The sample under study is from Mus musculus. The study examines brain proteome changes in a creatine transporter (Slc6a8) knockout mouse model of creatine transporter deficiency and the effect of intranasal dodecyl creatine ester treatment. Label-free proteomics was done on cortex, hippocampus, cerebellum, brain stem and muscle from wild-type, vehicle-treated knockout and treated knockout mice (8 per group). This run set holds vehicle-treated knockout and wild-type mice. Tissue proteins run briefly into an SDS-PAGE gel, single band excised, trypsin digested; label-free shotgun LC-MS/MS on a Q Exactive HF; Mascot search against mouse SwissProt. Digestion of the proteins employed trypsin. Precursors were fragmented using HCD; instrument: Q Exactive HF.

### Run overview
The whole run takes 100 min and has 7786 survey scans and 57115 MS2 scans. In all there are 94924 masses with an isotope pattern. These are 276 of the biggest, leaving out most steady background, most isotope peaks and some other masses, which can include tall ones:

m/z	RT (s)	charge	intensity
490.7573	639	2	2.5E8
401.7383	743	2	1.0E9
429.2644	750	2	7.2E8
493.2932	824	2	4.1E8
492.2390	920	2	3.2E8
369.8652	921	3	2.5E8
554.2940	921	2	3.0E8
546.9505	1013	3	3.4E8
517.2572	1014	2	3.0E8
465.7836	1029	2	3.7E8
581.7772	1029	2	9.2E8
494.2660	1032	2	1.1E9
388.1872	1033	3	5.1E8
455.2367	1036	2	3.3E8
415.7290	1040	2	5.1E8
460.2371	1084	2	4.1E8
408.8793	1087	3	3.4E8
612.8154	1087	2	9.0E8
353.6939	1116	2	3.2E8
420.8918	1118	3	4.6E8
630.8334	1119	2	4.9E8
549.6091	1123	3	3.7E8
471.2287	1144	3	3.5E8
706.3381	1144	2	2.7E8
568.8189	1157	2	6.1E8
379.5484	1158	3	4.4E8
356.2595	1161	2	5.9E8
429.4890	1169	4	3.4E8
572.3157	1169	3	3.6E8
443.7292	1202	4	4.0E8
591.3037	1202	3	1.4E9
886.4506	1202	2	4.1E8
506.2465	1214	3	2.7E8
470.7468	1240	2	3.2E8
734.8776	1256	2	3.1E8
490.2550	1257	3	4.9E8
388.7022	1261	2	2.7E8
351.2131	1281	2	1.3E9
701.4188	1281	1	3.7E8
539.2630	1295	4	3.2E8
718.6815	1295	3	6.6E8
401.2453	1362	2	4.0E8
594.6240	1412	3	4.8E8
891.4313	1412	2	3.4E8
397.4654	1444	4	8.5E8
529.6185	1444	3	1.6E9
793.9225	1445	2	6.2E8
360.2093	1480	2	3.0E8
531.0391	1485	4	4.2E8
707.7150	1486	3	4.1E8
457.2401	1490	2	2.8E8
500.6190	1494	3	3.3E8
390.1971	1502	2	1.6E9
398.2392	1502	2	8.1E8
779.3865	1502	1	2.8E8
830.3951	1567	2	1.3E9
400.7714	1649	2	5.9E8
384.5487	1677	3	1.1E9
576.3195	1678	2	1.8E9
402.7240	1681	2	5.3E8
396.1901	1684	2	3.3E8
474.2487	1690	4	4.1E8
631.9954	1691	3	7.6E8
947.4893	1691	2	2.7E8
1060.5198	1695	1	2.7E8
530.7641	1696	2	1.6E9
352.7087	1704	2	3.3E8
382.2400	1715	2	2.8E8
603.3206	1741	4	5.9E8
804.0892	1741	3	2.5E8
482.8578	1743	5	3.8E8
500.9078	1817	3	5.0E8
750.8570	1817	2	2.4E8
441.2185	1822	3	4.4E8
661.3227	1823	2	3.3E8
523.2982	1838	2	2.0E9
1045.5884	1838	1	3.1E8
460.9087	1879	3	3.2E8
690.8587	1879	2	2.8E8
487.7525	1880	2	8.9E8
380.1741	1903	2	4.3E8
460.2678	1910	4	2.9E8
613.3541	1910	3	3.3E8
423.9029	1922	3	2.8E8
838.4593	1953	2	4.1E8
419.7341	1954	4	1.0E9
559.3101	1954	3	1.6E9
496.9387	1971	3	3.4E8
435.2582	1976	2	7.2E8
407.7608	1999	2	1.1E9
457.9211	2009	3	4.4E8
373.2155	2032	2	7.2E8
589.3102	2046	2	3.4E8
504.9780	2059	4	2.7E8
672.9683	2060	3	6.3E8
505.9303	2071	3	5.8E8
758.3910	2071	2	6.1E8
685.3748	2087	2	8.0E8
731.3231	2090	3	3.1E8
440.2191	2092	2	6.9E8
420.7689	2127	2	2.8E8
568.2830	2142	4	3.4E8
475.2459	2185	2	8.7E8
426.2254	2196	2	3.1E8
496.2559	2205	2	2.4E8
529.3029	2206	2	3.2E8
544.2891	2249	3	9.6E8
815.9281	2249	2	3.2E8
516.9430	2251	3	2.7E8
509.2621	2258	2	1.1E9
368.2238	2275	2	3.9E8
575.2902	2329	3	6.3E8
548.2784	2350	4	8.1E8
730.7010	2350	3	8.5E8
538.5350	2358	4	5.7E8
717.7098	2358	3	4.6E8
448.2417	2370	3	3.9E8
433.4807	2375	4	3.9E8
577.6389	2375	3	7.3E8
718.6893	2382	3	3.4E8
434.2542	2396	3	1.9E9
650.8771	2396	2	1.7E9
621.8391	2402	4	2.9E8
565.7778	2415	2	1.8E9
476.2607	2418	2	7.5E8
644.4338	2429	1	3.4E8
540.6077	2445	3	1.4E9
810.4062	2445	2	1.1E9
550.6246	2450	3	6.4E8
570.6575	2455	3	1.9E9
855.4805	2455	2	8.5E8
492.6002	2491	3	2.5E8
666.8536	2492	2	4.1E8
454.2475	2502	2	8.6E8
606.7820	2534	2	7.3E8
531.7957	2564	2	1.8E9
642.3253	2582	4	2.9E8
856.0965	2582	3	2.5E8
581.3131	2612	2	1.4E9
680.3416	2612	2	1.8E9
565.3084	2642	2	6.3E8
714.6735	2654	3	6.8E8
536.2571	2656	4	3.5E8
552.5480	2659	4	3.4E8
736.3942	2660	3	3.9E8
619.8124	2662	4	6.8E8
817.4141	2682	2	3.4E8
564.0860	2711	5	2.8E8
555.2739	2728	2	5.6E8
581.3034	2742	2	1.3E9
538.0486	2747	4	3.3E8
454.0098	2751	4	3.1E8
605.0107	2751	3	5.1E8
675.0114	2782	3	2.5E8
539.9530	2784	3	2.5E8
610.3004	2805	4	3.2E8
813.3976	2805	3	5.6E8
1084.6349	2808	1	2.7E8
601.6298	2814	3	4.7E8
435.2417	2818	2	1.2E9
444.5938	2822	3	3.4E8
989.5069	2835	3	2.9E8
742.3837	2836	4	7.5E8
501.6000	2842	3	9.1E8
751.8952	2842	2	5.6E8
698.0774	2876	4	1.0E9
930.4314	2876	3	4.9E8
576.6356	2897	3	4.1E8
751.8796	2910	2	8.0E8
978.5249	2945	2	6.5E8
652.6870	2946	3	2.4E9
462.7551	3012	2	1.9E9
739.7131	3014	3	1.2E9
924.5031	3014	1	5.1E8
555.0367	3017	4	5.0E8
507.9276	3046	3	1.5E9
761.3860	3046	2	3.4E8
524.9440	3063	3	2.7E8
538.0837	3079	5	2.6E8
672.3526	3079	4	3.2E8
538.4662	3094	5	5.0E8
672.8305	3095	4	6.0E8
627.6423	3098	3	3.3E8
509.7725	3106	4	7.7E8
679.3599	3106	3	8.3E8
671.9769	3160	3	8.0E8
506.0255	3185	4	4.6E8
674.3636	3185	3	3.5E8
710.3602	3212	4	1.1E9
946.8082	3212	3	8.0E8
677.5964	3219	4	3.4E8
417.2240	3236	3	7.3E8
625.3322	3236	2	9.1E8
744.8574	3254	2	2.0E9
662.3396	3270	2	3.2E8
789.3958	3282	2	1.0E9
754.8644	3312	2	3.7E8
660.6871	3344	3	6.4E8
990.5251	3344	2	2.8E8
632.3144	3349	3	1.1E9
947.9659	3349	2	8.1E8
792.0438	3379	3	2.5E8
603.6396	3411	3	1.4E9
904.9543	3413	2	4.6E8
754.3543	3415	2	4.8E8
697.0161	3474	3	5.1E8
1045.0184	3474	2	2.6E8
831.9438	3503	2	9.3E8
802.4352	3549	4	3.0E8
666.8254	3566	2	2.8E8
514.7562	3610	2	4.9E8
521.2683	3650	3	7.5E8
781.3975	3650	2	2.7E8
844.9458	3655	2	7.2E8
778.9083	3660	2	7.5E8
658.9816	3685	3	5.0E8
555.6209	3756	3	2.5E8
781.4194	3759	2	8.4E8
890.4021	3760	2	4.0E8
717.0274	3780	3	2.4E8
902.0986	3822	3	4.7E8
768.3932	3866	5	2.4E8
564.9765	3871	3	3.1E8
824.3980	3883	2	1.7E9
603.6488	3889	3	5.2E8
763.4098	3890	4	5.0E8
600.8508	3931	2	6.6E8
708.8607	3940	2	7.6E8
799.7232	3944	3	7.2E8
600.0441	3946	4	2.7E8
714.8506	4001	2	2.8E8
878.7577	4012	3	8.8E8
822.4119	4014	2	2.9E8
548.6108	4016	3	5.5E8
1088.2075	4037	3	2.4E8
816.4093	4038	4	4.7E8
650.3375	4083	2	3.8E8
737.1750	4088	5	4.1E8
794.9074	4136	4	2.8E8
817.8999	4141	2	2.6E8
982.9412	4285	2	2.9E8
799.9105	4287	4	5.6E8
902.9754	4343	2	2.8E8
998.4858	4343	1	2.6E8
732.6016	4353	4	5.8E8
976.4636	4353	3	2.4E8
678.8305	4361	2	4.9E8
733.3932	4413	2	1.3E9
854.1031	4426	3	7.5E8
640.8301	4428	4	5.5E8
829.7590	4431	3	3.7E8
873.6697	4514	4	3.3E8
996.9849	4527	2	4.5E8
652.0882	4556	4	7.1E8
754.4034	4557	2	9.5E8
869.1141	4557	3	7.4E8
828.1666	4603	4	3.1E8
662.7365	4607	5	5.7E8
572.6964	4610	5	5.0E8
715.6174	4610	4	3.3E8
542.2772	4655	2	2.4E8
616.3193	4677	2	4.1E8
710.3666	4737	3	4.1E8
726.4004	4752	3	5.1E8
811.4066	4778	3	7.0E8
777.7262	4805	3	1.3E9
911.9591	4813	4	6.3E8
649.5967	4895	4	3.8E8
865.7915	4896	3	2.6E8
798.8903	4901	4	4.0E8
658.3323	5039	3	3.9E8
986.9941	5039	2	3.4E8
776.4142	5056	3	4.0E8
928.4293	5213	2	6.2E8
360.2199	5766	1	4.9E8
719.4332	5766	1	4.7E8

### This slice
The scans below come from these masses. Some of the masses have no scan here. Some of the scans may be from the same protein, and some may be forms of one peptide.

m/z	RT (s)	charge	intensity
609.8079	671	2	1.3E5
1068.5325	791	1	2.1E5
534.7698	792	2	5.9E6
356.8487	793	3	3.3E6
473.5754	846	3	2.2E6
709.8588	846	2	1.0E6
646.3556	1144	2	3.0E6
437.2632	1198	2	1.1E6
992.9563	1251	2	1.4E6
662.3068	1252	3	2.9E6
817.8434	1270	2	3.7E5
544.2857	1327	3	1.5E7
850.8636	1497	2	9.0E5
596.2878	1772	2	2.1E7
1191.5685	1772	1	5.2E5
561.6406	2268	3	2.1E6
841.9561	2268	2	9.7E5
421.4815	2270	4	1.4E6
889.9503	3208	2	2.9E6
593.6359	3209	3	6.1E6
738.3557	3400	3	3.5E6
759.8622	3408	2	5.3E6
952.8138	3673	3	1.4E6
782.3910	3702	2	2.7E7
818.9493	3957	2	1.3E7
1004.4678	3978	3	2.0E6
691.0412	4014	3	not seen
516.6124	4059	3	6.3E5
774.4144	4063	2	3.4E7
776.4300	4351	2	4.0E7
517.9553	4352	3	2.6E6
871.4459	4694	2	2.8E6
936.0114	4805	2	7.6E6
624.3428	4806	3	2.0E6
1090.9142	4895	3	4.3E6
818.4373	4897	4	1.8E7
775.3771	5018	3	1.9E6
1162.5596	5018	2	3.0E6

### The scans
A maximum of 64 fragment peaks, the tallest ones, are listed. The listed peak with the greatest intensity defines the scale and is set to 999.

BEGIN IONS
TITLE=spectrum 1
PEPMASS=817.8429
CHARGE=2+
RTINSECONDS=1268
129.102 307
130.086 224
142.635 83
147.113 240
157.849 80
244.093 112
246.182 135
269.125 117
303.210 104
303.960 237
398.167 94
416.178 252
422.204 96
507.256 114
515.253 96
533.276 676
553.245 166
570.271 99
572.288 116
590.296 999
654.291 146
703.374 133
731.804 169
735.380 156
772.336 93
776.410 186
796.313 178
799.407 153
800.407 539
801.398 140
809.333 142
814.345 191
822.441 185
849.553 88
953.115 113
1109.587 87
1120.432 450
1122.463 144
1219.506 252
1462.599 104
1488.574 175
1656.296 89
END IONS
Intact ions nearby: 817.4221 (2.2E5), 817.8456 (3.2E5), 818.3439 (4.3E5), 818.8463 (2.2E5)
Sequence: ATNEVGSDTC(cam)AC(cam)TVK and a sodium ion in place of a proton (+21.982 Da), position not fixed by the fragments
Conf.: fairly high
Other possibilities: none
Labelled peaks:
- 1120.432: y10+
- 129.102: y1-H2O+
- 416.178: b4+
- 1219.506: y11+
- 147.113: y1+
- 130.086: y1-NH3+
- 796.313: b8+
- 1488.574: b14+
- 731.804: y13++
- 809.333: precursor-NH3++
- 246.182: y2+
- 269.125: b3-H2O+
- 507.256: y4+
- 1462.599: y13+
- 515.253: b5+
- 398.167: b4-H2O+

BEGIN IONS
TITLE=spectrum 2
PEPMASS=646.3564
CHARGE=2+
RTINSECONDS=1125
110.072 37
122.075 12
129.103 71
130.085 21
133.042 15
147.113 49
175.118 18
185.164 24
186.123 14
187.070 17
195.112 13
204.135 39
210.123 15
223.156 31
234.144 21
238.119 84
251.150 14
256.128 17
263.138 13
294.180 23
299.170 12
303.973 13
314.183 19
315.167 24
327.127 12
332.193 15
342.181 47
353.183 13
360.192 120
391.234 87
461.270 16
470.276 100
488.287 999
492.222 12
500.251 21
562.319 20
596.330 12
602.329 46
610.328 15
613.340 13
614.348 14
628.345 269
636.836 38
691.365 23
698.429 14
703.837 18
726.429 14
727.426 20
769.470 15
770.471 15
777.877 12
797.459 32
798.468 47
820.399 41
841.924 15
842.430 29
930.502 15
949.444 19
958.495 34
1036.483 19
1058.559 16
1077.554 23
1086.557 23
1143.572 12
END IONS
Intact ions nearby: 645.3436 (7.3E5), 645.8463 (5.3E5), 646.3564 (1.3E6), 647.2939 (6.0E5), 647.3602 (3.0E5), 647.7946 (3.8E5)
Sequence: no peptide assigned

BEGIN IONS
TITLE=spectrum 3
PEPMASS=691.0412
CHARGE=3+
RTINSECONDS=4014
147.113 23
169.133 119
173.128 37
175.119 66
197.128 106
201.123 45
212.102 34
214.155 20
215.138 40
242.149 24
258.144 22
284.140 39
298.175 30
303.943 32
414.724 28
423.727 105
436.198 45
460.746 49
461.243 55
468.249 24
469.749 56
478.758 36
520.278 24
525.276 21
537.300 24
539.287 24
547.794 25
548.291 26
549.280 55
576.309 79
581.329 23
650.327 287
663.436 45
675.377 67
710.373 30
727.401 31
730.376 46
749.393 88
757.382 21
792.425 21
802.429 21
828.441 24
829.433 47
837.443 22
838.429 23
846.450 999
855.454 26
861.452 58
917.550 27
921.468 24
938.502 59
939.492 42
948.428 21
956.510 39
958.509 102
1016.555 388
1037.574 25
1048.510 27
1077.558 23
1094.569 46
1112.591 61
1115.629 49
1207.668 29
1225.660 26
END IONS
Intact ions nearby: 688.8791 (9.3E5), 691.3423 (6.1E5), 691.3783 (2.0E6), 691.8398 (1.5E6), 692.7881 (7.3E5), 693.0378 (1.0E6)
Sequence: QLKDIEQTVGLPVTLTC(cam)R
Conf.: fairly high
Other possibilities: none
Labelled peaks:
- 846.450: y7+
- 1016.555: y9+
- 650.327: y5+
- 169.133: int PV-CO
- 197.128: int PV
- 423.727: y7++
- 749.393: y6+
- 175.119: y1+
- 1112.591: b10+
- 938.502: b8-H2O+
- 469.749: b8-H2O++
- 549.280: y4+
- 1115.629: y10+
- 829.433: y7-NH3+
- 1094.569: b10-H2O+
- 436.198: y3+
- 201.123: int TV
- 215.138: int TL
- 956.510: b8+
- 173.128: int TV-CO
- 478.758: b8++
- 727.401: b6+
- 710.373: b6-NH3+
- 298.175: int PVT
- 1207.668: b11-H2O+
- 414.724: y7-H2O++
- 548.291: b10-NH3++
- 855.454: b7+
- 547.794: b10-H2O++
- 1037.574: b9-H2O+
- 828.441: y7-H2O+
- 468.249: b4-NH3+
- 242.149: b2+
- 581.329: b5-NH3+
- 838.429: b7-NH3+
- 837.443: b7-H2O+
- 258.144: int TVG
- 214.155: a2+

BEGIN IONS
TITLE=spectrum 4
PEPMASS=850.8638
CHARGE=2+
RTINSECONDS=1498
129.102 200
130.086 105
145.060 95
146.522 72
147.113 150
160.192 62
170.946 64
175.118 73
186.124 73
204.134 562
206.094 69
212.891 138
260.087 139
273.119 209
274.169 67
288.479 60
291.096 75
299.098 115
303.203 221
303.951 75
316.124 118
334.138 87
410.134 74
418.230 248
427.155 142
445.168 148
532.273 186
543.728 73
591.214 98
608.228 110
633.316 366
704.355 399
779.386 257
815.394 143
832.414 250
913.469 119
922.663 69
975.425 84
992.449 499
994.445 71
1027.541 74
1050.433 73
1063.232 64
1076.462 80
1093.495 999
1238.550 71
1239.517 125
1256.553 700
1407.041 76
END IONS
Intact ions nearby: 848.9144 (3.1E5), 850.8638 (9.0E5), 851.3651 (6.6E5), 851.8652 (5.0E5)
Sequence: GDSGQYTC(cam)QATNDVGK
Conf.: high
Other possibilities: none
Labelled peaks:
- 1093.495: y10+
- 1256.553: y11+
- 204.134: y2+
- 992.449: y9+
- 704.355: y7+
- 633.316: y6+
- 832.414: y8+
- 418.230: y4+
- 303.203: y3+
- 273.119: int SGQ
- 129.102: y1-H2O+
- 532.273: y5+
- 147.113: y1+
- 445.168: b5+
- 815.394: y8-NH3+
- 427.155: b5-H2O+
- 260.087: b3+
- 1239.517: y11-NH3+
- 299.098: b4-H2O+
- 608.228: b6+
- 130.086: y1-NH3+
- 145.060: a2+
- 975.425: y9-NH3+
- 1076.462: y10-NH3+
- 186.124: y2-H2O+
- 1238.550: y11-H2O+

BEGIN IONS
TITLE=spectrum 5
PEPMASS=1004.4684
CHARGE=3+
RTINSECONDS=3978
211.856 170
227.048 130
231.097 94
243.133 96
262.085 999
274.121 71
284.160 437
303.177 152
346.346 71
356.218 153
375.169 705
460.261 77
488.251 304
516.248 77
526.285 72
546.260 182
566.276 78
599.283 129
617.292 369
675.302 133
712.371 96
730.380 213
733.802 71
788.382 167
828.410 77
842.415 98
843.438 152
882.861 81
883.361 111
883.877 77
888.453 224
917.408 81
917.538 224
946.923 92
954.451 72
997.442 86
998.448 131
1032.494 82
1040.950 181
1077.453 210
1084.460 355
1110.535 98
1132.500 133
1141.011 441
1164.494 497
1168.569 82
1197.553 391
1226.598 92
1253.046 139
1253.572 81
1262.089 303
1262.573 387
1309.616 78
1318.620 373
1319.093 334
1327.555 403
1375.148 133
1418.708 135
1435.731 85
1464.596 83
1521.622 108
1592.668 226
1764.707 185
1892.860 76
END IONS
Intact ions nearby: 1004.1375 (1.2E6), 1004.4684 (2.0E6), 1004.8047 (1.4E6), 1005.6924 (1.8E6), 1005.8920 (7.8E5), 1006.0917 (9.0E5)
Sequence: TC(cam)ILEILSSTKGDAGHYSC(cam)EIENEAGR isolated at M+1
Conf.: high
Other possibilities: none
Labelled peaks:
- 262.085: b2+
- 375.169: b3+
- 1164.494: y10+
- 1141.011: y21++
- 1327.555: y11+
- 1197.553: y22++
- 1318.620: y24++
- 617.292: b5+
- 1084.460: y20++
- 488.251: b4+
- 1262.089: y23++
- 1592.668: y14+
- 730.380: b6+
- 1077.453: y9+
- 1764.707: y16+
- 546.260: y5+
- 1040.950: y19++
- 788.382: y7+
- 356.218: int ILE
- 303.177: y3+
- 1253.046: y23-H2O++
- 1418.708: b13+
- 1132.500: y21-NH3++
- 675.302: y6+
- 1375.148: y25++
- 998.448: precursor-NH3+++
- 599.283: b5-H2O+
- 883.361: y16++ M+1
- 1521.622: y13+
- 842.415: b16++
- 712.371: b6-H2O+
- 243.133: int LE
- 946.923: y17++
- 997.442: y18++
- 1464.596: y12+
- 1168.569: b21++
- 882.861: y16++
- 1253.572: y23-NH3++
- 1309.616: y24-H2O++
- 516.248: int C(cam)ILE
- 274.121: int C(cam)I

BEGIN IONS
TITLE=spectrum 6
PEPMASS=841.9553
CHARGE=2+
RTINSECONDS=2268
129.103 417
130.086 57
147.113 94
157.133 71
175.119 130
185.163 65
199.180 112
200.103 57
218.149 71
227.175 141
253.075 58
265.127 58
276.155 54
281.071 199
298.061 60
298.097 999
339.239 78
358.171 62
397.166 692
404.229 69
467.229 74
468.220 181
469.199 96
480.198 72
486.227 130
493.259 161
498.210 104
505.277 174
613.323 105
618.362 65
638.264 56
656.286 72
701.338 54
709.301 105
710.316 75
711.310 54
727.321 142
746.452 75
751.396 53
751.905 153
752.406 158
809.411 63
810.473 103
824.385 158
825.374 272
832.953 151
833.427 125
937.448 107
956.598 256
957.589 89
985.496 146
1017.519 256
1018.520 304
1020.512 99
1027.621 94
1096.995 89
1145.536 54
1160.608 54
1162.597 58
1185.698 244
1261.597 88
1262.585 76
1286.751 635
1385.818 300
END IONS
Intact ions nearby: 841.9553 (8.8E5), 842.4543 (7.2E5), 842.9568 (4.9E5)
Sequence: C(cam)HVTGTAPIKITWAK
Conf.: high
Other possibilities: none
Labelled peaks:
- 298.097: b2+
- 397.166: b3+
- 1286.751: y12+
- 129.103: y1-H2O+
- 1385.818: y13+
- 956.598: y8+
- 1185.698: y11+
- 505.277: y4+
- 824.385: b8+
- 832.953: precursor-H2O++
- 727.321: b7+
- 937.448: b9+
- 709.301: b7-H2O+
- 498.210: b4+
- 1027.621: y9+
- 147.113: y1+
- 339.239: int PIK
- 746.452: y6+
- 656.286: b6+
- 480.198: b4-H2O+
- 218.149: y2+
- 404.229: y3+
- 618.362: y5+
- 130.086: y1-NH3+
- 638.264: b6-H2O+
- 1160.608: b11-H2O+

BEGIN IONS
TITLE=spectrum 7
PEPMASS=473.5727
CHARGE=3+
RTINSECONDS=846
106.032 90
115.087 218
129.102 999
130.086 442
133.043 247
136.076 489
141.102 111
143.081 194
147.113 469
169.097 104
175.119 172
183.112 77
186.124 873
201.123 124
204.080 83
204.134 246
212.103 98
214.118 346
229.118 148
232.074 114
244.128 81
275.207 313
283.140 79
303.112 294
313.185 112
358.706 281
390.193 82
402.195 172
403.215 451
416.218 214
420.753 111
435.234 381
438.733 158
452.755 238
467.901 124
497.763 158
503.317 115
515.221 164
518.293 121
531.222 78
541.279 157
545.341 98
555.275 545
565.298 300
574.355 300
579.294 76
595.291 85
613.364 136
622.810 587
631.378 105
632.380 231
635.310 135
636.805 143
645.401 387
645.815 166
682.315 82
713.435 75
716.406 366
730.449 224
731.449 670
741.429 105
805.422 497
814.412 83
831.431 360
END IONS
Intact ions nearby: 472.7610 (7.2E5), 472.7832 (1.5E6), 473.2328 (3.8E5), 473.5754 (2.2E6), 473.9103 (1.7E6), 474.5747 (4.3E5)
Sequence: DNREIRPGGNYK
Conf.: fairly high
Other possibilities: none
Labelled peaks:
- 129.102: y1-H2O+
- 555.275: b10++
- 136.076: immonium Y
- 147.113: y1+
- 130.086: y1-NH3+
- 435.234: y11+++
- 452.755: y8++
- 515.221: b4+
- 636.805: b11++
- 635.310: y6+
- 467.901: precursor-NH3+++
Likely interfering peptide: NVVIKADGK, 2+, precursor 472.28. Ions: y2+ 204.134, b2+ 214.118, b3+ 313.185, y5+ 518.293, y6+ 631.378, y7+ 730.449

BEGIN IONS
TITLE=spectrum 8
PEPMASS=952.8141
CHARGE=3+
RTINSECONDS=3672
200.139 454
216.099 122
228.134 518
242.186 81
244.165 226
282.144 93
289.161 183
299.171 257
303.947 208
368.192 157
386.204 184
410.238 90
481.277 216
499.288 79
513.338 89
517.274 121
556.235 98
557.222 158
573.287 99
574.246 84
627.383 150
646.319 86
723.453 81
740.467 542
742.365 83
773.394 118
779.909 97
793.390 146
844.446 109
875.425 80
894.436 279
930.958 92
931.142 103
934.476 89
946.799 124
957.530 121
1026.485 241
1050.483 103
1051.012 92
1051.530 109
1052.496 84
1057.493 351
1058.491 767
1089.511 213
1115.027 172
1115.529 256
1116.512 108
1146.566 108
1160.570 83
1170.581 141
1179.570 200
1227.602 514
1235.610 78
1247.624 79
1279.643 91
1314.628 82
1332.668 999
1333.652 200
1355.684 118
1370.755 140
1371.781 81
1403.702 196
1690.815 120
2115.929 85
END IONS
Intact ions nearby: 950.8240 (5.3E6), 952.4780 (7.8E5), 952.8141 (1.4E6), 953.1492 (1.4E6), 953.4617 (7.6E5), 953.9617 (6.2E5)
Sequence: NLASLKIPSAEM(ox)NDKGLYTFEVENR isolated at M+1
Conf.: fairly high
Other possibilities: none
Labelled peaks:
- 1332.668: b24-NH3++
- 1058.491: y18++
- 740.467: b7+
- 228.134: b2+
- 1227.602: y10+
- 200.139: a2+
- 1057.493: y8+
- 894.436: y7+
- 299.171: b3+
- 1115.529: y19++ M+1
- 1026.485: y18-CH4SO++
- 481.277: b5-H2O+
- 386.204: b4+
- 289.161: y2+
- 1115.027: y19++
- 368.192: b4-H2O+
- 627.383: b6+
- 793.390: y6+
- 1170.581: y9+
- 946.799: precursor-NH3+++
- 517.274: y4+
- 1355.684: y11+
- 931.142: precursor-CH4SO+++
- 282.144: b3-NH3+
- 646.319: y5+
- 742.365: b14-NH3++
- 242.186: int LK
- 723.453: b7-NH3+
- 499.288: b5+
- 1235.610: y21++

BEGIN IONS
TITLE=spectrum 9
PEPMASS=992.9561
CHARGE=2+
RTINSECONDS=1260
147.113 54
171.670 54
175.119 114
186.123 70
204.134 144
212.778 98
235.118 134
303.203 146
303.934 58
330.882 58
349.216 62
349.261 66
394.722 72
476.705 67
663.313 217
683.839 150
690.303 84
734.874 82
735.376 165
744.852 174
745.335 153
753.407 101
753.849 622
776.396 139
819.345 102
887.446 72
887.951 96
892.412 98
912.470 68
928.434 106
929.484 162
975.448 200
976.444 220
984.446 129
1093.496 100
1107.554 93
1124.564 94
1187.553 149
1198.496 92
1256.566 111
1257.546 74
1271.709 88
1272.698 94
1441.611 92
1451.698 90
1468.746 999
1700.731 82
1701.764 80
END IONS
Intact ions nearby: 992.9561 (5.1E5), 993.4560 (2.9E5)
Compared with scan 4, this peptide measures about 284.18 Da heavier. Recurring here: that scan's y1+, y2+, y3+, y10+ and y11+. Shifted by that mass: that scan's b6+ to 892.412 (b9+ here).
Sequence: VGKGDSGQYTC(cam)QATNDVGK
Conf.: fairly high
Other possibilities: none
Labelled peaks:
- 976.444: b10-NH3+
- 975.448: b10-H2O+
- 303.203: y3+
- 204.134: y2+
- 984.446: precursor-NH3++
- 1256.566: y11+
- 1093.496: y10+
- 892.412: b9+
- 1700.731: y16+
- 186.123: y2-H2O+
- 147.113: y1+

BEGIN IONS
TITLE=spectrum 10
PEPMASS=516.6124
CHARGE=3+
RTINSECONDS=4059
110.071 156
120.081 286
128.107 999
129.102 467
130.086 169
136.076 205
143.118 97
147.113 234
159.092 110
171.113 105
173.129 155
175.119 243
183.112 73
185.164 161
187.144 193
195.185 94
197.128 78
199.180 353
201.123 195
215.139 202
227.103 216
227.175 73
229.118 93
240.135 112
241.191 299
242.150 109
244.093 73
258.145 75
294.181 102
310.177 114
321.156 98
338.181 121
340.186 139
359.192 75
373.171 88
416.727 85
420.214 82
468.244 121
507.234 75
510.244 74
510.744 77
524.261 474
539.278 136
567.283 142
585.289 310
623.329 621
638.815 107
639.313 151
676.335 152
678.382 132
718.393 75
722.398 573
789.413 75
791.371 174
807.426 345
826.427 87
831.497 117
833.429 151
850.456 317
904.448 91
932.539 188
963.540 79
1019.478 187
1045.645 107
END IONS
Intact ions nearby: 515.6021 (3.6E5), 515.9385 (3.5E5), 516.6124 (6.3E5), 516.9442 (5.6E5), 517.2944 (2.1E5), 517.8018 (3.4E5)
Sequence: ITGSPEIQVVWYR
Conf.: high
Other possibilities: none
Labelled peaks:
- 623.329: y4+
- 722.398: y5+
- 524.261: y3+
- 850.456: y6+
- 585.289: b6+
- 175.119: y1+
- 136.076: immonium Y
- 215.139: b2+
- 187.144: a2+
- 833.429: y6-NH3+
- 340.186: int PEI
- 468.244: int PEIQ
- 338.181: y2+
- 159.092: immonium W
- 321.156: y2-NH3+
- 826.427: b8+
- 963.540: y7+
- 197.128: b2-H2O+
- 359.192: b4+
- 507.234: y3-NH3+

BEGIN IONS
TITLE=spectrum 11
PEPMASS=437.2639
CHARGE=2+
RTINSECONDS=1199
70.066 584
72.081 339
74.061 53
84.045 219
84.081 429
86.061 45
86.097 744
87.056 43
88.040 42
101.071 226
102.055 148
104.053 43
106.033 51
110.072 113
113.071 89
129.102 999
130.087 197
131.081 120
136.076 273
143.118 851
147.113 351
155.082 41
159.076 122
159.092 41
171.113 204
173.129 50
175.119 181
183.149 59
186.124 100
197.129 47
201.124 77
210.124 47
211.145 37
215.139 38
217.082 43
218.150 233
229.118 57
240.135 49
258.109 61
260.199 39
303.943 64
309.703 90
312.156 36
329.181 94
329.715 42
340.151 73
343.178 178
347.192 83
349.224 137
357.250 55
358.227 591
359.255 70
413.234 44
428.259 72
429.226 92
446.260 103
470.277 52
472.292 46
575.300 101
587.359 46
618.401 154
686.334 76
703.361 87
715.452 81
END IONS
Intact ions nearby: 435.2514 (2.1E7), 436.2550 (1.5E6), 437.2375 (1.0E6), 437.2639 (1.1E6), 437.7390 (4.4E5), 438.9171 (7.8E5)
Sequence: GTPPFKVK
Conf.: fairly high
Other possibilities: none
Labelled peaks:
- 129.102: y1-H2O+
- 358.227: y6++
- 70.066: immonium P
- 84.081: immonium K-NH3
- 147.113: y1+
- 72.081: immonium V
- 130.087: y1-NH3+
- 618.401: y5+
- 159.076: b2+
- 131.081: a2+
- 309.703: y5++
- 715.452: y6+
- 428.259: precursor-H2O++
- 357.250: y3-NH3+
- 74.061: immonium T
- 470.277: int PPFK
- 472.292: int PFKV

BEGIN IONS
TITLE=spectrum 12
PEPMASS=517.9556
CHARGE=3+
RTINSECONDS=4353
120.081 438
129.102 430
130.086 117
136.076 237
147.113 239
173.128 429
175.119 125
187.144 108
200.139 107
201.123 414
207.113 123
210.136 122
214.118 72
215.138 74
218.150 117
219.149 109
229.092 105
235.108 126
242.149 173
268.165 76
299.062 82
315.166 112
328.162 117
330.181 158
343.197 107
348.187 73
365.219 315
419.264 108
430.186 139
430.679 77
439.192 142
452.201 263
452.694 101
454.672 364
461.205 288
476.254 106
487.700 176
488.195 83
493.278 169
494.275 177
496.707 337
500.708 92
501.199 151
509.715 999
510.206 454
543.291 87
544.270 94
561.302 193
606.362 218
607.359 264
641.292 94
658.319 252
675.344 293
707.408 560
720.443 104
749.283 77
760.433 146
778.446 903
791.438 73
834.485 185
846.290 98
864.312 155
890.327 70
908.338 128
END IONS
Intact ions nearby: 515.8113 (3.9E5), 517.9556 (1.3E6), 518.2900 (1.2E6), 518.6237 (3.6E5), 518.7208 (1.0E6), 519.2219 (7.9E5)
Sequence: ISFVNNVATLQFAK
Conf.: high
Other possibilities: none
Labelled peaks:
- 778.446: y7+
- 707.408: y6+
- 120.081: immonium F
- 129.102: y1-H2O+
- 173.128: a2+
- 201.123: b2+
- 365.219: y3+
- 675.344: b6+
- 658.319: b6-NH3+
- 147.113: y1+
- 606.362: y5+
- 561.302: b5+
- 242.149: int LQ
- 493.278: y4+
- 330.181: b3-H2O+
- 760.433: y7-H2O+
- 235.108: int SF
- 207.113: int SF-CO
- 328.162: int VNN
- 130.086: y1-NH3+
- 218.150: y2+
- 187.144: int TL-CO
- 200.139: y2-H2O+
- 343.197: int TLQ
- 476.254: y4-NH3+
- 229.092: int NN
- 544.270: b5-NH3+
- 543.291: b5-H2O+
- 215.138: int TL
- 348.187: b3+
- 214.118: int VN

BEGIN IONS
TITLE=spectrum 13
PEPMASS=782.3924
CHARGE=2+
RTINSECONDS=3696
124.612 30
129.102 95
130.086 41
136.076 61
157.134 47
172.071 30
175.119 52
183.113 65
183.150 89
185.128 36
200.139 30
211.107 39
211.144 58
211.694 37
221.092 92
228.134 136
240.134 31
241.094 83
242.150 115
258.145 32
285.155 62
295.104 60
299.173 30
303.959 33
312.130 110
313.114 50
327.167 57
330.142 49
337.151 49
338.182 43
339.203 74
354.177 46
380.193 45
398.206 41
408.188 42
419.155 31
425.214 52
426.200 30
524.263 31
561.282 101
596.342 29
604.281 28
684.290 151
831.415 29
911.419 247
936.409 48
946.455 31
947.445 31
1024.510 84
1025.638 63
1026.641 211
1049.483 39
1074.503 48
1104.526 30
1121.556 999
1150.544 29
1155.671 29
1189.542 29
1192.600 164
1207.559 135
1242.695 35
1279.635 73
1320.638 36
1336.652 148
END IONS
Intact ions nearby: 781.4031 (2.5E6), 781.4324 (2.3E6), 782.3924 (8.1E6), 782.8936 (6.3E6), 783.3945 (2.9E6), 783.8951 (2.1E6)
Sequence: LNGSAPIQVC(cam)WYR
Conf.: high
Other possibilities: none
Labelled peaks:
- 1121.556: y8+
- 911.419: y6+
- 1192.600: y9+
- 684.290: y4+
- 1336.652: y11+
- 228.134: b2+
- 561.282: y8++
- 183.150: int PI-CO
- 1024.510: y7+
- 339.203: int PIQ
- 1279.635: y10+
- 285.155: b3+
- 136.076: immonium Y
- 211.144: int PI
- 175.119: y1+
- 425.214: b5-H2O+
- 330.142: int NGSA
- 354.177: b4-H2O+
- 338.182: y2+
- 211.107: b2-NH3+
- 524.263: y3+
- 426.200: b5-NH3+
- 172.071: int NG
- 200.139: a2+
- 1104.526: y8-NH3+
Likely interfering peptide: AGLLGTLEEMRDEK, 2+, precursor 781.40. Ions: b3+ 242.150, y7+ 936.409, y9+ 1150.544, y10+ 1207.559, y11+ 1320.638

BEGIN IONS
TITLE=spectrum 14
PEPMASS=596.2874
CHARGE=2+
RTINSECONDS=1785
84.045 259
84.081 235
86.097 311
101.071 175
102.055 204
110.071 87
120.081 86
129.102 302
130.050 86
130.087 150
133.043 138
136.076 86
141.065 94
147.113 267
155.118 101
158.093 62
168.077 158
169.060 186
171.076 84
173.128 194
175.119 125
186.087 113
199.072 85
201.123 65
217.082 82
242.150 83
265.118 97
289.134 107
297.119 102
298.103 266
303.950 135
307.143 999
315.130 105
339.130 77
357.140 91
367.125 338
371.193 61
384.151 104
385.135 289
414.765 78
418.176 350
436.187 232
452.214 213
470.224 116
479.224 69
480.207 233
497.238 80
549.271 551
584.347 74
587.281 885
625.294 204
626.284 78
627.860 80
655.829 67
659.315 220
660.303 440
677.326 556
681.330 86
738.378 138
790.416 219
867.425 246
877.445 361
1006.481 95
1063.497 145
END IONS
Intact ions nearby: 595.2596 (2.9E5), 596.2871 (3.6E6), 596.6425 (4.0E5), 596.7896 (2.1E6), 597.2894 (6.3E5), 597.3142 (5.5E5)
Sequence: QGESIQLEC(cam)K
Conf.: high
Other possibilities: none
Labelled peaks:
- 307.143: y2+
- 587.281: precursor-H2O++
- 677.326: y5+
- 549.271: y4+
- 660.303: y5-NH3+
- 877.445: y7+
- 418.176: y3-H2O+
- 86.097: immonium L/I
- 129.102: y1-H2O+
- 385.135: b4-NH3+
- 147.113: y1+
- 298.103: b3-NH3+
- 84.045: immonium E-H2O
- 867.425: b8-H2O+
- 84.081: immonium K-NH3
- 436.187: y3+
- 659.315: y5-H2O+
- 790.416: y6+
- 625.294: b6-H2O+
- 102.055: immonium E
- 173.128: int SI-CO
- 169.060: b2-NH3+
- 101.071: a1+
- 168.077: b2-H2O+
- 130.087: y1-NH3+
- 738.378: b7-H2O+
- 133.043: immonium C(cam)
- 186.087: b2+
- 289.134: y2-H2O+
- 315.130: b3+
- 384.151: b4-H2O+
- 297.119: b3-H2O+
- 1006.481: y8+
- 199.072: int ES-H2O
- 242.150: int IQ
- 217.082: int ES
- 497.238: b5-H2O+
- 201.123: int SI
- 158.093: a2+
- 371.193: int QLE

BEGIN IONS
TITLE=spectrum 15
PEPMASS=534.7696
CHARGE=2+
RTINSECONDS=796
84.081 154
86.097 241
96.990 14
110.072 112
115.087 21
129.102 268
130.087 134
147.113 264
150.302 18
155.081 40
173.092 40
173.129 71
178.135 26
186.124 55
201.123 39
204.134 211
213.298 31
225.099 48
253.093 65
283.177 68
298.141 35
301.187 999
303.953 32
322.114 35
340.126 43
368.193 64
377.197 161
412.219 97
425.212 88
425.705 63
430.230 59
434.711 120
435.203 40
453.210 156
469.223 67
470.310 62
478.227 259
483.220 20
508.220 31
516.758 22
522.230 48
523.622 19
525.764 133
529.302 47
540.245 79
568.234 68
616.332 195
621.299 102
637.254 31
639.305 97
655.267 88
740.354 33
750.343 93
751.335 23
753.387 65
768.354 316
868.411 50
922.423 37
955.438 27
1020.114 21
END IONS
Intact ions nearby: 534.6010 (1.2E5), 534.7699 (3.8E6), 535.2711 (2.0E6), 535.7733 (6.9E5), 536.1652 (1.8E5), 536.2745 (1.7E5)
Sequence: LSDHSVEPGK
Conf.: high
Other possibilities: none
Labelled peaks:
- 301.187: y3+
- 768.354: b7+
- 129.102: y1-H2O+
- 147.113: y1+
- 478.227: y9++
- 86.097: immonium L/I
- 204.134: y2+
- 616.332: y6+
- 377.197: y7++
- 453.210: b4+
- 84.081: immonium K-NH3
- 130.087: y1-NH3+
- 525.764: precursor-H2O++
- 434.711: y8++
- 110.072: immonium H
- 621.299: b6-H2O+
- 412.219: y4-H2O+
- 639.305: b6+
- 750.343: b7-H2O+
- 425.212: a4+
- 540.245: b5+
- 173.129: a2+
- 283.177: y3-H2O+
- 469.223: y9-H2O++
- 753.387: y7+
- 253.093: int DH
- 368.193: y7-H2O++
- 425.705: y8-H2O++
- 430.230: y4+
- 186.124: y2-H2O+
- 868.411: y8+
- 522.230: b5-H2O+
- 225.099: int HS
- 529.302: y5+
- 340.126: int SDH
- 435.203: b4-H2O+
- 155.081: int PG
- 201.123: b2+
- 922.423: b9+
- 322.114: int SDH-H2O
- 298.141: b3-H2O+
- 740.354: a7+
- 955.438: y9+

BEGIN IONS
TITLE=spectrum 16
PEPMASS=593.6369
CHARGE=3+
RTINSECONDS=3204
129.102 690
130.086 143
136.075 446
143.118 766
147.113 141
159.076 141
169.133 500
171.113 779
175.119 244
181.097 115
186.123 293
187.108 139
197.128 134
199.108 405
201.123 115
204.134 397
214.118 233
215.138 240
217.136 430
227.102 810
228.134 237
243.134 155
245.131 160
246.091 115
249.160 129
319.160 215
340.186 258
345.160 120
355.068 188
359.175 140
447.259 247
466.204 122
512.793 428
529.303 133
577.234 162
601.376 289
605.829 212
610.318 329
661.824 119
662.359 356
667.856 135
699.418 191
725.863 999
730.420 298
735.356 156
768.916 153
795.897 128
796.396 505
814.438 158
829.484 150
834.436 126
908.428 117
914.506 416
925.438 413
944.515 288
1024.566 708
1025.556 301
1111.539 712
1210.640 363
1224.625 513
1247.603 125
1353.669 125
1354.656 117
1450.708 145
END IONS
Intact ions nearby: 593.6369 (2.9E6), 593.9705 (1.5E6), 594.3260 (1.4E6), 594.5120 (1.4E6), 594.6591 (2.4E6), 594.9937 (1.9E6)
Sequence: VAGTPELSVEWYKDGK
Conf.: high
Other possibilities: none
Labelled peaks:
- 725.863: y12++
- 227.102: int PE
- 171.113: b2+
- 143.118: a2+
- 1111.539: y9+
- 129.102: y1-H2O+
- 1224.625: y10+
- 796.396: y6+
- 136.075: immonium Y
- 925.438: y7+
- 199.108: int TP
- 204.134: y2+
- 610.318: y5+
- 186.123: y2-H2O+
- 340.186: int PEL
- 447.259: y4+
- 215.138: int EL-CO
- 228.134: b3+
- 319.160: y3+
- 243.134: int EL
- 1450.708: y12+
- 130.086: y1-NH3+
- 147.113: y1+
- 159.076: int GT
- 187.108: y2-NH3+
- 795.897: y14-H2O++
- 1353.669: y11+
- 181.097: int TP-H2O
- 201.123: int LS
Likely interfering peptide: IMNVIGEPIDERGPIK, 3+, precursor 594.33. Ions: b2+ 245.131, b3+ 359.175, y6+ 699.418, y7+ 814.438, y11+ 1210.640

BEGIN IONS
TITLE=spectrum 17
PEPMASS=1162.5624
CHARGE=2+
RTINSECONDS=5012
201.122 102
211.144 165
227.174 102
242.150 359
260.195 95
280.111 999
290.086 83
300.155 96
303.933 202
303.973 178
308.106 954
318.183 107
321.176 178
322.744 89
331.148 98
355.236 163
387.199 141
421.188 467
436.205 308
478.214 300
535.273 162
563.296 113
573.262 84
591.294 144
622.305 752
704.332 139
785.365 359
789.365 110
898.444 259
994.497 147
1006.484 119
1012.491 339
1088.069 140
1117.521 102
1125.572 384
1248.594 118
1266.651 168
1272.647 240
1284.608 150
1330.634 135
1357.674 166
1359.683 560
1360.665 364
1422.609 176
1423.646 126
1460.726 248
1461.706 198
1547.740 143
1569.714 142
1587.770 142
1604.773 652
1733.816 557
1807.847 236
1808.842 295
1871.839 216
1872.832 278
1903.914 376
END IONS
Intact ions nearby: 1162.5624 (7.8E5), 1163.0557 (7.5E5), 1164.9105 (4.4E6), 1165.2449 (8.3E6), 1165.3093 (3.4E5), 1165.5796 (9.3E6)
Sequence: C(cam)FIGLEGSTSFLNLYSVDSSK
Conf.: high
Other possibilities: none
Labelled peaks:
- 280.111: a2+
- 308.106: b2+
- 622.305: y6+
- 1604.773: y15+
- 1359.683: y12+
- 1733.816: y16+
- 421.188: b3+
- 1125.572: y10+
- 1903.914: y18+
- 785.365: y7+
- 1012.491: y9+
- 436.205: y4+
- 478.214: b4+
- 898.444: y8+
- 1460.726: y13+
- 1272.647: y11+
- 321.176: y3+
- 535.273: y5+
- 994.497: y9-H2O+
- 591.294: b5+
- 1547.740: y14+
- 1587.770: y15-NH3+
- 563.296: y10++
- 300.155: int GLE

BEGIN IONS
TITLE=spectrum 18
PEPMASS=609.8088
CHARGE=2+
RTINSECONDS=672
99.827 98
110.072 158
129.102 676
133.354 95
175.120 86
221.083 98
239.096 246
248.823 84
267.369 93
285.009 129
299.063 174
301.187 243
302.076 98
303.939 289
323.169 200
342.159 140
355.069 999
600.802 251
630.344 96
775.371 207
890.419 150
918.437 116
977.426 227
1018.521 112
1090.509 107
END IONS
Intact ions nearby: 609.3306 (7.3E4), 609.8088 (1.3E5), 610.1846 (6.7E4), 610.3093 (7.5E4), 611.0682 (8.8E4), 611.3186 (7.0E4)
Sequence: KLSDHSVEPGK and a sodium ion in place of a proton (+21.982 Da), position not fixed by the fragments
Conf.: low
Other possibilities: none
Labelled peaks:
- 129.102: y1-H2O+
- 600.802: precursor-H2O++
- 301.187: y3+
- 977.426: y9+
- 775.371: y7+
- 110.072: immonium H
- 918.437: b8+
- 1090.509: y10+

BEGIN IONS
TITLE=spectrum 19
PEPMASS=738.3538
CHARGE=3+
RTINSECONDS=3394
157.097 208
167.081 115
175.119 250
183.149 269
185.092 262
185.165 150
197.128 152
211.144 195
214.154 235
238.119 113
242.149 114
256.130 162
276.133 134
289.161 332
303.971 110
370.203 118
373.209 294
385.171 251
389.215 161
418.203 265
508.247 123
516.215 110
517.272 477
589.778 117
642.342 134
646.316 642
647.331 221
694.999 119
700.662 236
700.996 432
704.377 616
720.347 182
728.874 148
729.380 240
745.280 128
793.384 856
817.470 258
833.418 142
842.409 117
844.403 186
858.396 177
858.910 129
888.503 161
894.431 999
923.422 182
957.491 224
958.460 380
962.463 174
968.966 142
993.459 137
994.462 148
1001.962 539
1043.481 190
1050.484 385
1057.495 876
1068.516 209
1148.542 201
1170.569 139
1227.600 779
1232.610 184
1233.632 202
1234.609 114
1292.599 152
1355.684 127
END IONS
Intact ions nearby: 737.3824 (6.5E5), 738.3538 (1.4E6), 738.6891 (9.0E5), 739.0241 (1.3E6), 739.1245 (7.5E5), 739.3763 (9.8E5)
Sequence: IPSAEMNDKGLYTFEVENR
Conf.: high
Other possibilities: none
Labelled peaks:
- 894.431: y7+
- 1057.495: y8+
- 793.384: y6+
- 1227.600: y10+
- 646.316: y5+
- 1001.962: y17++
- 517.272: y4+
- 700.996: y18+++ M+1
- 1050.484: y18++
- 289.161: y2+
- 183.149: a2+
- 418.203: y3+
- 185.092: int PS
- 385.171: int PSAE
- 175.119: y1+
- 700.662: y18+++
- 157.097: int PS-CO
- 211.144: b2+
- 1043.481: b10+
- 858.396: y14++
- 256.130: int PSA
- 1170.569: y9+
- 993.459: y17-NH3++
- 1355.684: y11+
- 167.081: int PS-H2O
- 238.119: int PSA-H2O
- 516.215: int PSAEM

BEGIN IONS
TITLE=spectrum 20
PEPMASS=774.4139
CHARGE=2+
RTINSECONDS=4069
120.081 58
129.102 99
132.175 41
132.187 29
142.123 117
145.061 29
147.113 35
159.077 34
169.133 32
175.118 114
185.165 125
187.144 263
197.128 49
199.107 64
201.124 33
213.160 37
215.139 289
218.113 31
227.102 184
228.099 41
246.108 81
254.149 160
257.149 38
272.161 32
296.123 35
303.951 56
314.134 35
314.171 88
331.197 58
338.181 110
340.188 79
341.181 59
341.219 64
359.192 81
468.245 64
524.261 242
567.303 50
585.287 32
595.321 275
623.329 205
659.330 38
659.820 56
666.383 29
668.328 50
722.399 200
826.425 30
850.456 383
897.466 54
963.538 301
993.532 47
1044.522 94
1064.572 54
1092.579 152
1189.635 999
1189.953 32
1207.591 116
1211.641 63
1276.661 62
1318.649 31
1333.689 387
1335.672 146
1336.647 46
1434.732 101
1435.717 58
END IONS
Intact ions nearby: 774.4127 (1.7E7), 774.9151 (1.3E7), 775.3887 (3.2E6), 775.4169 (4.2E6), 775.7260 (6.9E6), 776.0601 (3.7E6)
Same neutral mass as scan 10, in a different charge state and at about the same time. Shared peaks include that scan's b8+, y1+, y2+, y3+, y4+, y5+, y6+ and y7+.
Sequence: ITGSPEIQVVWYR
Conf.: high
Other possibilities: none
Labelled peaks:
- 1189.635: y9+
- 1333.689: y11+
- 850.456: y6+
- 963.538: y7+
- 215.139: b2+
- 595.321: y9++
- 187.144: a2+
- 524.261: y3+
- 623.329: y4+
- 722.399: y5+
- 227.102: int PE
- 254.149: b3-H2O+
- 1092.579: y8+
- 175.118: y1+
- 338.181: y2+
- 1434.732: y12+
- 359.192: b4+
- 246.108: int TGS
- 340.188: int PEI
- 468.245: int PEIQ
- 199.107: int PE-CO
- 341.219: int IQV
- 1276.661: y10+
- 341.181: b4-H2O+
- 331.197: a4+
- 197.128: b2-H2O+
- 228.099: int TGS-H2O
- 314.134: int SPE
- 296.123: int SPE-H2O
- 159.077: int TG
- 272.161: b3+
- 585.287: b6+
- 826.425: b8+
- 666.383: int PEIQVV
- 145.061: int GS

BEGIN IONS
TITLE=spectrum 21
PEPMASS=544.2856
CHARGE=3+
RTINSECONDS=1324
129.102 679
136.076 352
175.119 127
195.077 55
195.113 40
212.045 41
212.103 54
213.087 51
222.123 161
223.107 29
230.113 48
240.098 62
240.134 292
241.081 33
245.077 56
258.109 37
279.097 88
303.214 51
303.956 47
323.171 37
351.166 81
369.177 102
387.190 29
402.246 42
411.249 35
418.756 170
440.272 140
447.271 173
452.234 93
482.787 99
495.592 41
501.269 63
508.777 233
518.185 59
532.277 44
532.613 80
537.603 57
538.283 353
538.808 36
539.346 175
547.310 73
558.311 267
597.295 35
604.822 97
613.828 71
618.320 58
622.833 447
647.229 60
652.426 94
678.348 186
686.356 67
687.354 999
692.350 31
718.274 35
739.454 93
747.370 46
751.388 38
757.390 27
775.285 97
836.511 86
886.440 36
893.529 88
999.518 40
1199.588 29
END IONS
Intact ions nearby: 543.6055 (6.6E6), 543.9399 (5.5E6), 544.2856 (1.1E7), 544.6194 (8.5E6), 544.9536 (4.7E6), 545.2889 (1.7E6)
Sequence: EKEEVIRESENIR
Conf.: high
Other possibilities: none
Labelled peaks:
- 687.354: y11++
- 622.833: y10++
- 538.283: precursor-H2O+++
- 240.134: b2-H2O+
- 558.311: y9++
- 508.777: y8++
- 678.348: y11-H2O++
- 175.119: y1+
- 369.177: b3-H2O+
- 452.234: y7++
- 613.828: y10-H2O++
- 501.269: y12+++
- 618.320: y5+
- 402.246: y3+
- 999.518: y8-NH3+
- 886.440: y7-NH3+
- 387.190: b3+
Likely interfering peptide: QEYDEAGPSIVHRK, 3+, precursor 543.61. Ions: b2+ 258.109, y2+ 303.214, y3+ 440.272, y5+ 652.426, y6+ 739.454, y7+ 836.511, y8+ 893.529

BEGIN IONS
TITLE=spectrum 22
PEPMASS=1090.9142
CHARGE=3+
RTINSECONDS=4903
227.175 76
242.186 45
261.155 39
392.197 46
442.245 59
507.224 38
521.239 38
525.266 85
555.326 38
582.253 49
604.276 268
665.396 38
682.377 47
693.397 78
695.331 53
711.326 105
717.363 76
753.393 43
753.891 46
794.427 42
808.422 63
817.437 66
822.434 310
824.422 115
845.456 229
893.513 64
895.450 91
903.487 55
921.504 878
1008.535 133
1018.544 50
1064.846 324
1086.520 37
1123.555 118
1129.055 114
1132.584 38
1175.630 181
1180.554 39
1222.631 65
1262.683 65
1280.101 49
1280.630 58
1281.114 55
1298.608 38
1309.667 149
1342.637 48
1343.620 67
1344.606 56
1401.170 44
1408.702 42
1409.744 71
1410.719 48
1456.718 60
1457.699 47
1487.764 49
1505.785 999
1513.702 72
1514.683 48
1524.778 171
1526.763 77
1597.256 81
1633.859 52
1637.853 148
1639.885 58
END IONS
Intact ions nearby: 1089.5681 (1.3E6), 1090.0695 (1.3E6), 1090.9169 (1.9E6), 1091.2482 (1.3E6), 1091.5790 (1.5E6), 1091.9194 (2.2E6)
Sequence: LILSEHEVPPFFDLKPVSVDLALGESGSFK
Conf.: high
Other possibilities: none
Labelled peaks:
- 1505.785: y15+
- 921.504: b8+
- 822.434: b7+
- 604.276: int PPFFD
- 1175.630: y22++
- 1524.778: b13+
- 1309.667: y13+
- 1637.853: b14+
- 1008.535: y10+
- 1123.555: y11+
- 824.422: y8+
- 711.326: y7+
- 895.450: y9+
- 525.266: y5+
- 693.397: b6+
- 227.175: b2+
- 717.363: int PPFFDL
- 1409.744: b12+
- 817.437: y16++
- 1262.683: b11+
- 1222.631: y12+
- 893.513: a8+
- 808.422: y16-H2O++
- 903.487: b8-H2O+
- 1633.859: y16+
- 1018.544: b9+
- 1487.764: y15-H2O+
- 753.891: b13-H2O++
- 392.197: int PFF
- 242.186: int LK
- 753.393: y15++
- 665.396: a6+
- 507.224: int PFFD

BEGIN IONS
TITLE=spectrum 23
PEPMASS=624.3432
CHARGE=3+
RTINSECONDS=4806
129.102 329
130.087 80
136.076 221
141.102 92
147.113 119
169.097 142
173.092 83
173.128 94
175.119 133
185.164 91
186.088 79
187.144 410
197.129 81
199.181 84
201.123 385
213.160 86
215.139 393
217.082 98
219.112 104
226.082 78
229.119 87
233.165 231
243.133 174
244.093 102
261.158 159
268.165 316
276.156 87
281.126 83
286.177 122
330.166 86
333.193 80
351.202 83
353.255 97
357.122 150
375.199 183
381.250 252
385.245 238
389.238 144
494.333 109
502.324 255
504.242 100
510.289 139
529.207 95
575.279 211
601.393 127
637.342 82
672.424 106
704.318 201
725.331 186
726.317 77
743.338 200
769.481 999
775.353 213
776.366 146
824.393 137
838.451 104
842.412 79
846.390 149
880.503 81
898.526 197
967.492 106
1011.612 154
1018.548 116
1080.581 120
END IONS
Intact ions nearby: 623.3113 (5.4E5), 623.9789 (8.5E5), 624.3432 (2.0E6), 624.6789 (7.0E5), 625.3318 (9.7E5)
Sequence: ENMATLTVLEPAVIIEK
Conf.: high
Other possibilities: none
Labelled peaks:
- 769.481: y7+
- 129.102: y1-H2O+
- 268.165: int PAV
- 502.324: y4+
- 381.250: int PAVI
- 385.245: y7++
- 743.338: b7-H2O+
- 898.526: y8+
- 1011.612: y9+
- 357.122: b3-H2O+
- 389.238: y3+
- 601.393: y5+
- 286.177: int ATL
- 147.113: y1+
- 494.333: int PAVII
- 672.424: y6+
- 244.093: b2+
- 529.207: b5-H2O+
- 276.156: y2+
- 130.087: y1-NH3+
- 842.412: b8-H2O+
- 226.082: b2-H2O+

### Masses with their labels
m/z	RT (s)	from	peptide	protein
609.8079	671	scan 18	KLSDHSVEPGK plus a sodium ion in place of a proton (+21.982 Da), site not determined (only a guess)	Ttn, if the peptide is right
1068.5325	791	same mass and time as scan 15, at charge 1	LSDHSVEPGK	Ttn
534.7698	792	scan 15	LSDHSVEPGK	Ttn
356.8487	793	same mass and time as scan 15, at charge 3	LSDHSVEPGK	Ttn
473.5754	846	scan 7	DNREIRPGGNYK	Ttn
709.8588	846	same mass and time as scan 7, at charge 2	DNREIRPGGNYK	Ttn
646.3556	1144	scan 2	no label	-
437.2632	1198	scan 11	GTPPFKVK	Ttn
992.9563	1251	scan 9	VGKGDSGQYTC(cam)QATNDVGK	Ttn
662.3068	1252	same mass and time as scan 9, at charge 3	VGKGDSGQYTC(cam)QATNDVGK	Ttn
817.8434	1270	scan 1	ATNEVGSDTC(cam)AC(cam)TVK + a sodium ion in place of a proton (+21.982 Da) (site open)	Ttn
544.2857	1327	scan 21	EKEEVIRESENIR	Ttn
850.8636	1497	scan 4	GDSGQYTC(cam)QATNDVGK	Ttn
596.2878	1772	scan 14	QGESIQLEC(cam)K	Ttn
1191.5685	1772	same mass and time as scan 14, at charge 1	QGESIQLEC(cam)K	Ttn
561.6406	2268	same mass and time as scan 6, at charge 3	C(cam)HVTGTAPIKITWAK	Ttn
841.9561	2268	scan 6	C(cam)HVTGTAPIKITWAK	Ttn
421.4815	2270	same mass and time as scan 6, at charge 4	C(cam)HVTGTAPIKITWAK	Ttn
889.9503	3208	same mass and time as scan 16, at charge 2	VAGTPELSVEWYKDGK	Ttn
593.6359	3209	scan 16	VAGTPELSVEWYKDGK	Ttn
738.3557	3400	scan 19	IPSAEMNDKGLYTFEVENR	Ttn
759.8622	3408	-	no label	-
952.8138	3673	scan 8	NLASLKIPSAEM(ox)NDKGLYTFEVENR isolated at M+1	Ttn
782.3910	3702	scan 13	LNGSAPIQVC(cam)WYR	Ttn
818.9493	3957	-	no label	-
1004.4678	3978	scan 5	TC(cam)ILEILSSTKGDAGHYSC(cam)EIENEAGR isolated at M+1	Ttn
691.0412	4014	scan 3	QLKDIEQTVGLPVTLTC(cam)R	Ttn
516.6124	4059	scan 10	ITGSPEIQVVWYR	Ttn
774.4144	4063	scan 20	ITGSPEIQVVWYR	Ttn
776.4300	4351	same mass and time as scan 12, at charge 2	ISFVNNVATLQFAK	Ttn
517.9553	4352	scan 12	ISFVNNVATLQFAK	Ttn
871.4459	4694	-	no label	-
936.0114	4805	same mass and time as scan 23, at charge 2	ENMATLTVLEPAVIIEK	Ttn
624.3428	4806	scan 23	ENMATLTVLEPAVIIEK	Ttn
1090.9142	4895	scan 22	LILSEHEVPPFFDLKPVSVDLALGESGSFK	Ttn
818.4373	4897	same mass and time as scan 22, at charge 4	LILSEHEVPPFFDLKPVSVDLALGESGSFK	Ttn
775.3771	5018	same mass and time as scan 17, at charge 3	C(cam)FIGLEGSTSFLNLYSVDSSK	Ttn
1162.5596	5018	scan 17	C(cam)FIGLEGSTSFLNLYSVDSSK	Ttn

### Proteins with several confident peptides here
- Scans 1, 3, 4, 5, 6, 7, 8, 9, 10, 11, 12, 13, 14, 15, 16, 17, 19, 20, 21, 22 and 23: 20 peptides of Titin (Ttn, A2ASS6). These scans cover residues 6264-6284, 6335-6347, 6534-6560, 6581-6597, 6615-6630, 6880-6889, 6928-6954, 7068-7098, 7221-7239, 7266-7275, 7420-7434, 7586-7610, 7747-7754 and 8091-8147 of its 35213 residues. Scan 18 may belong here too.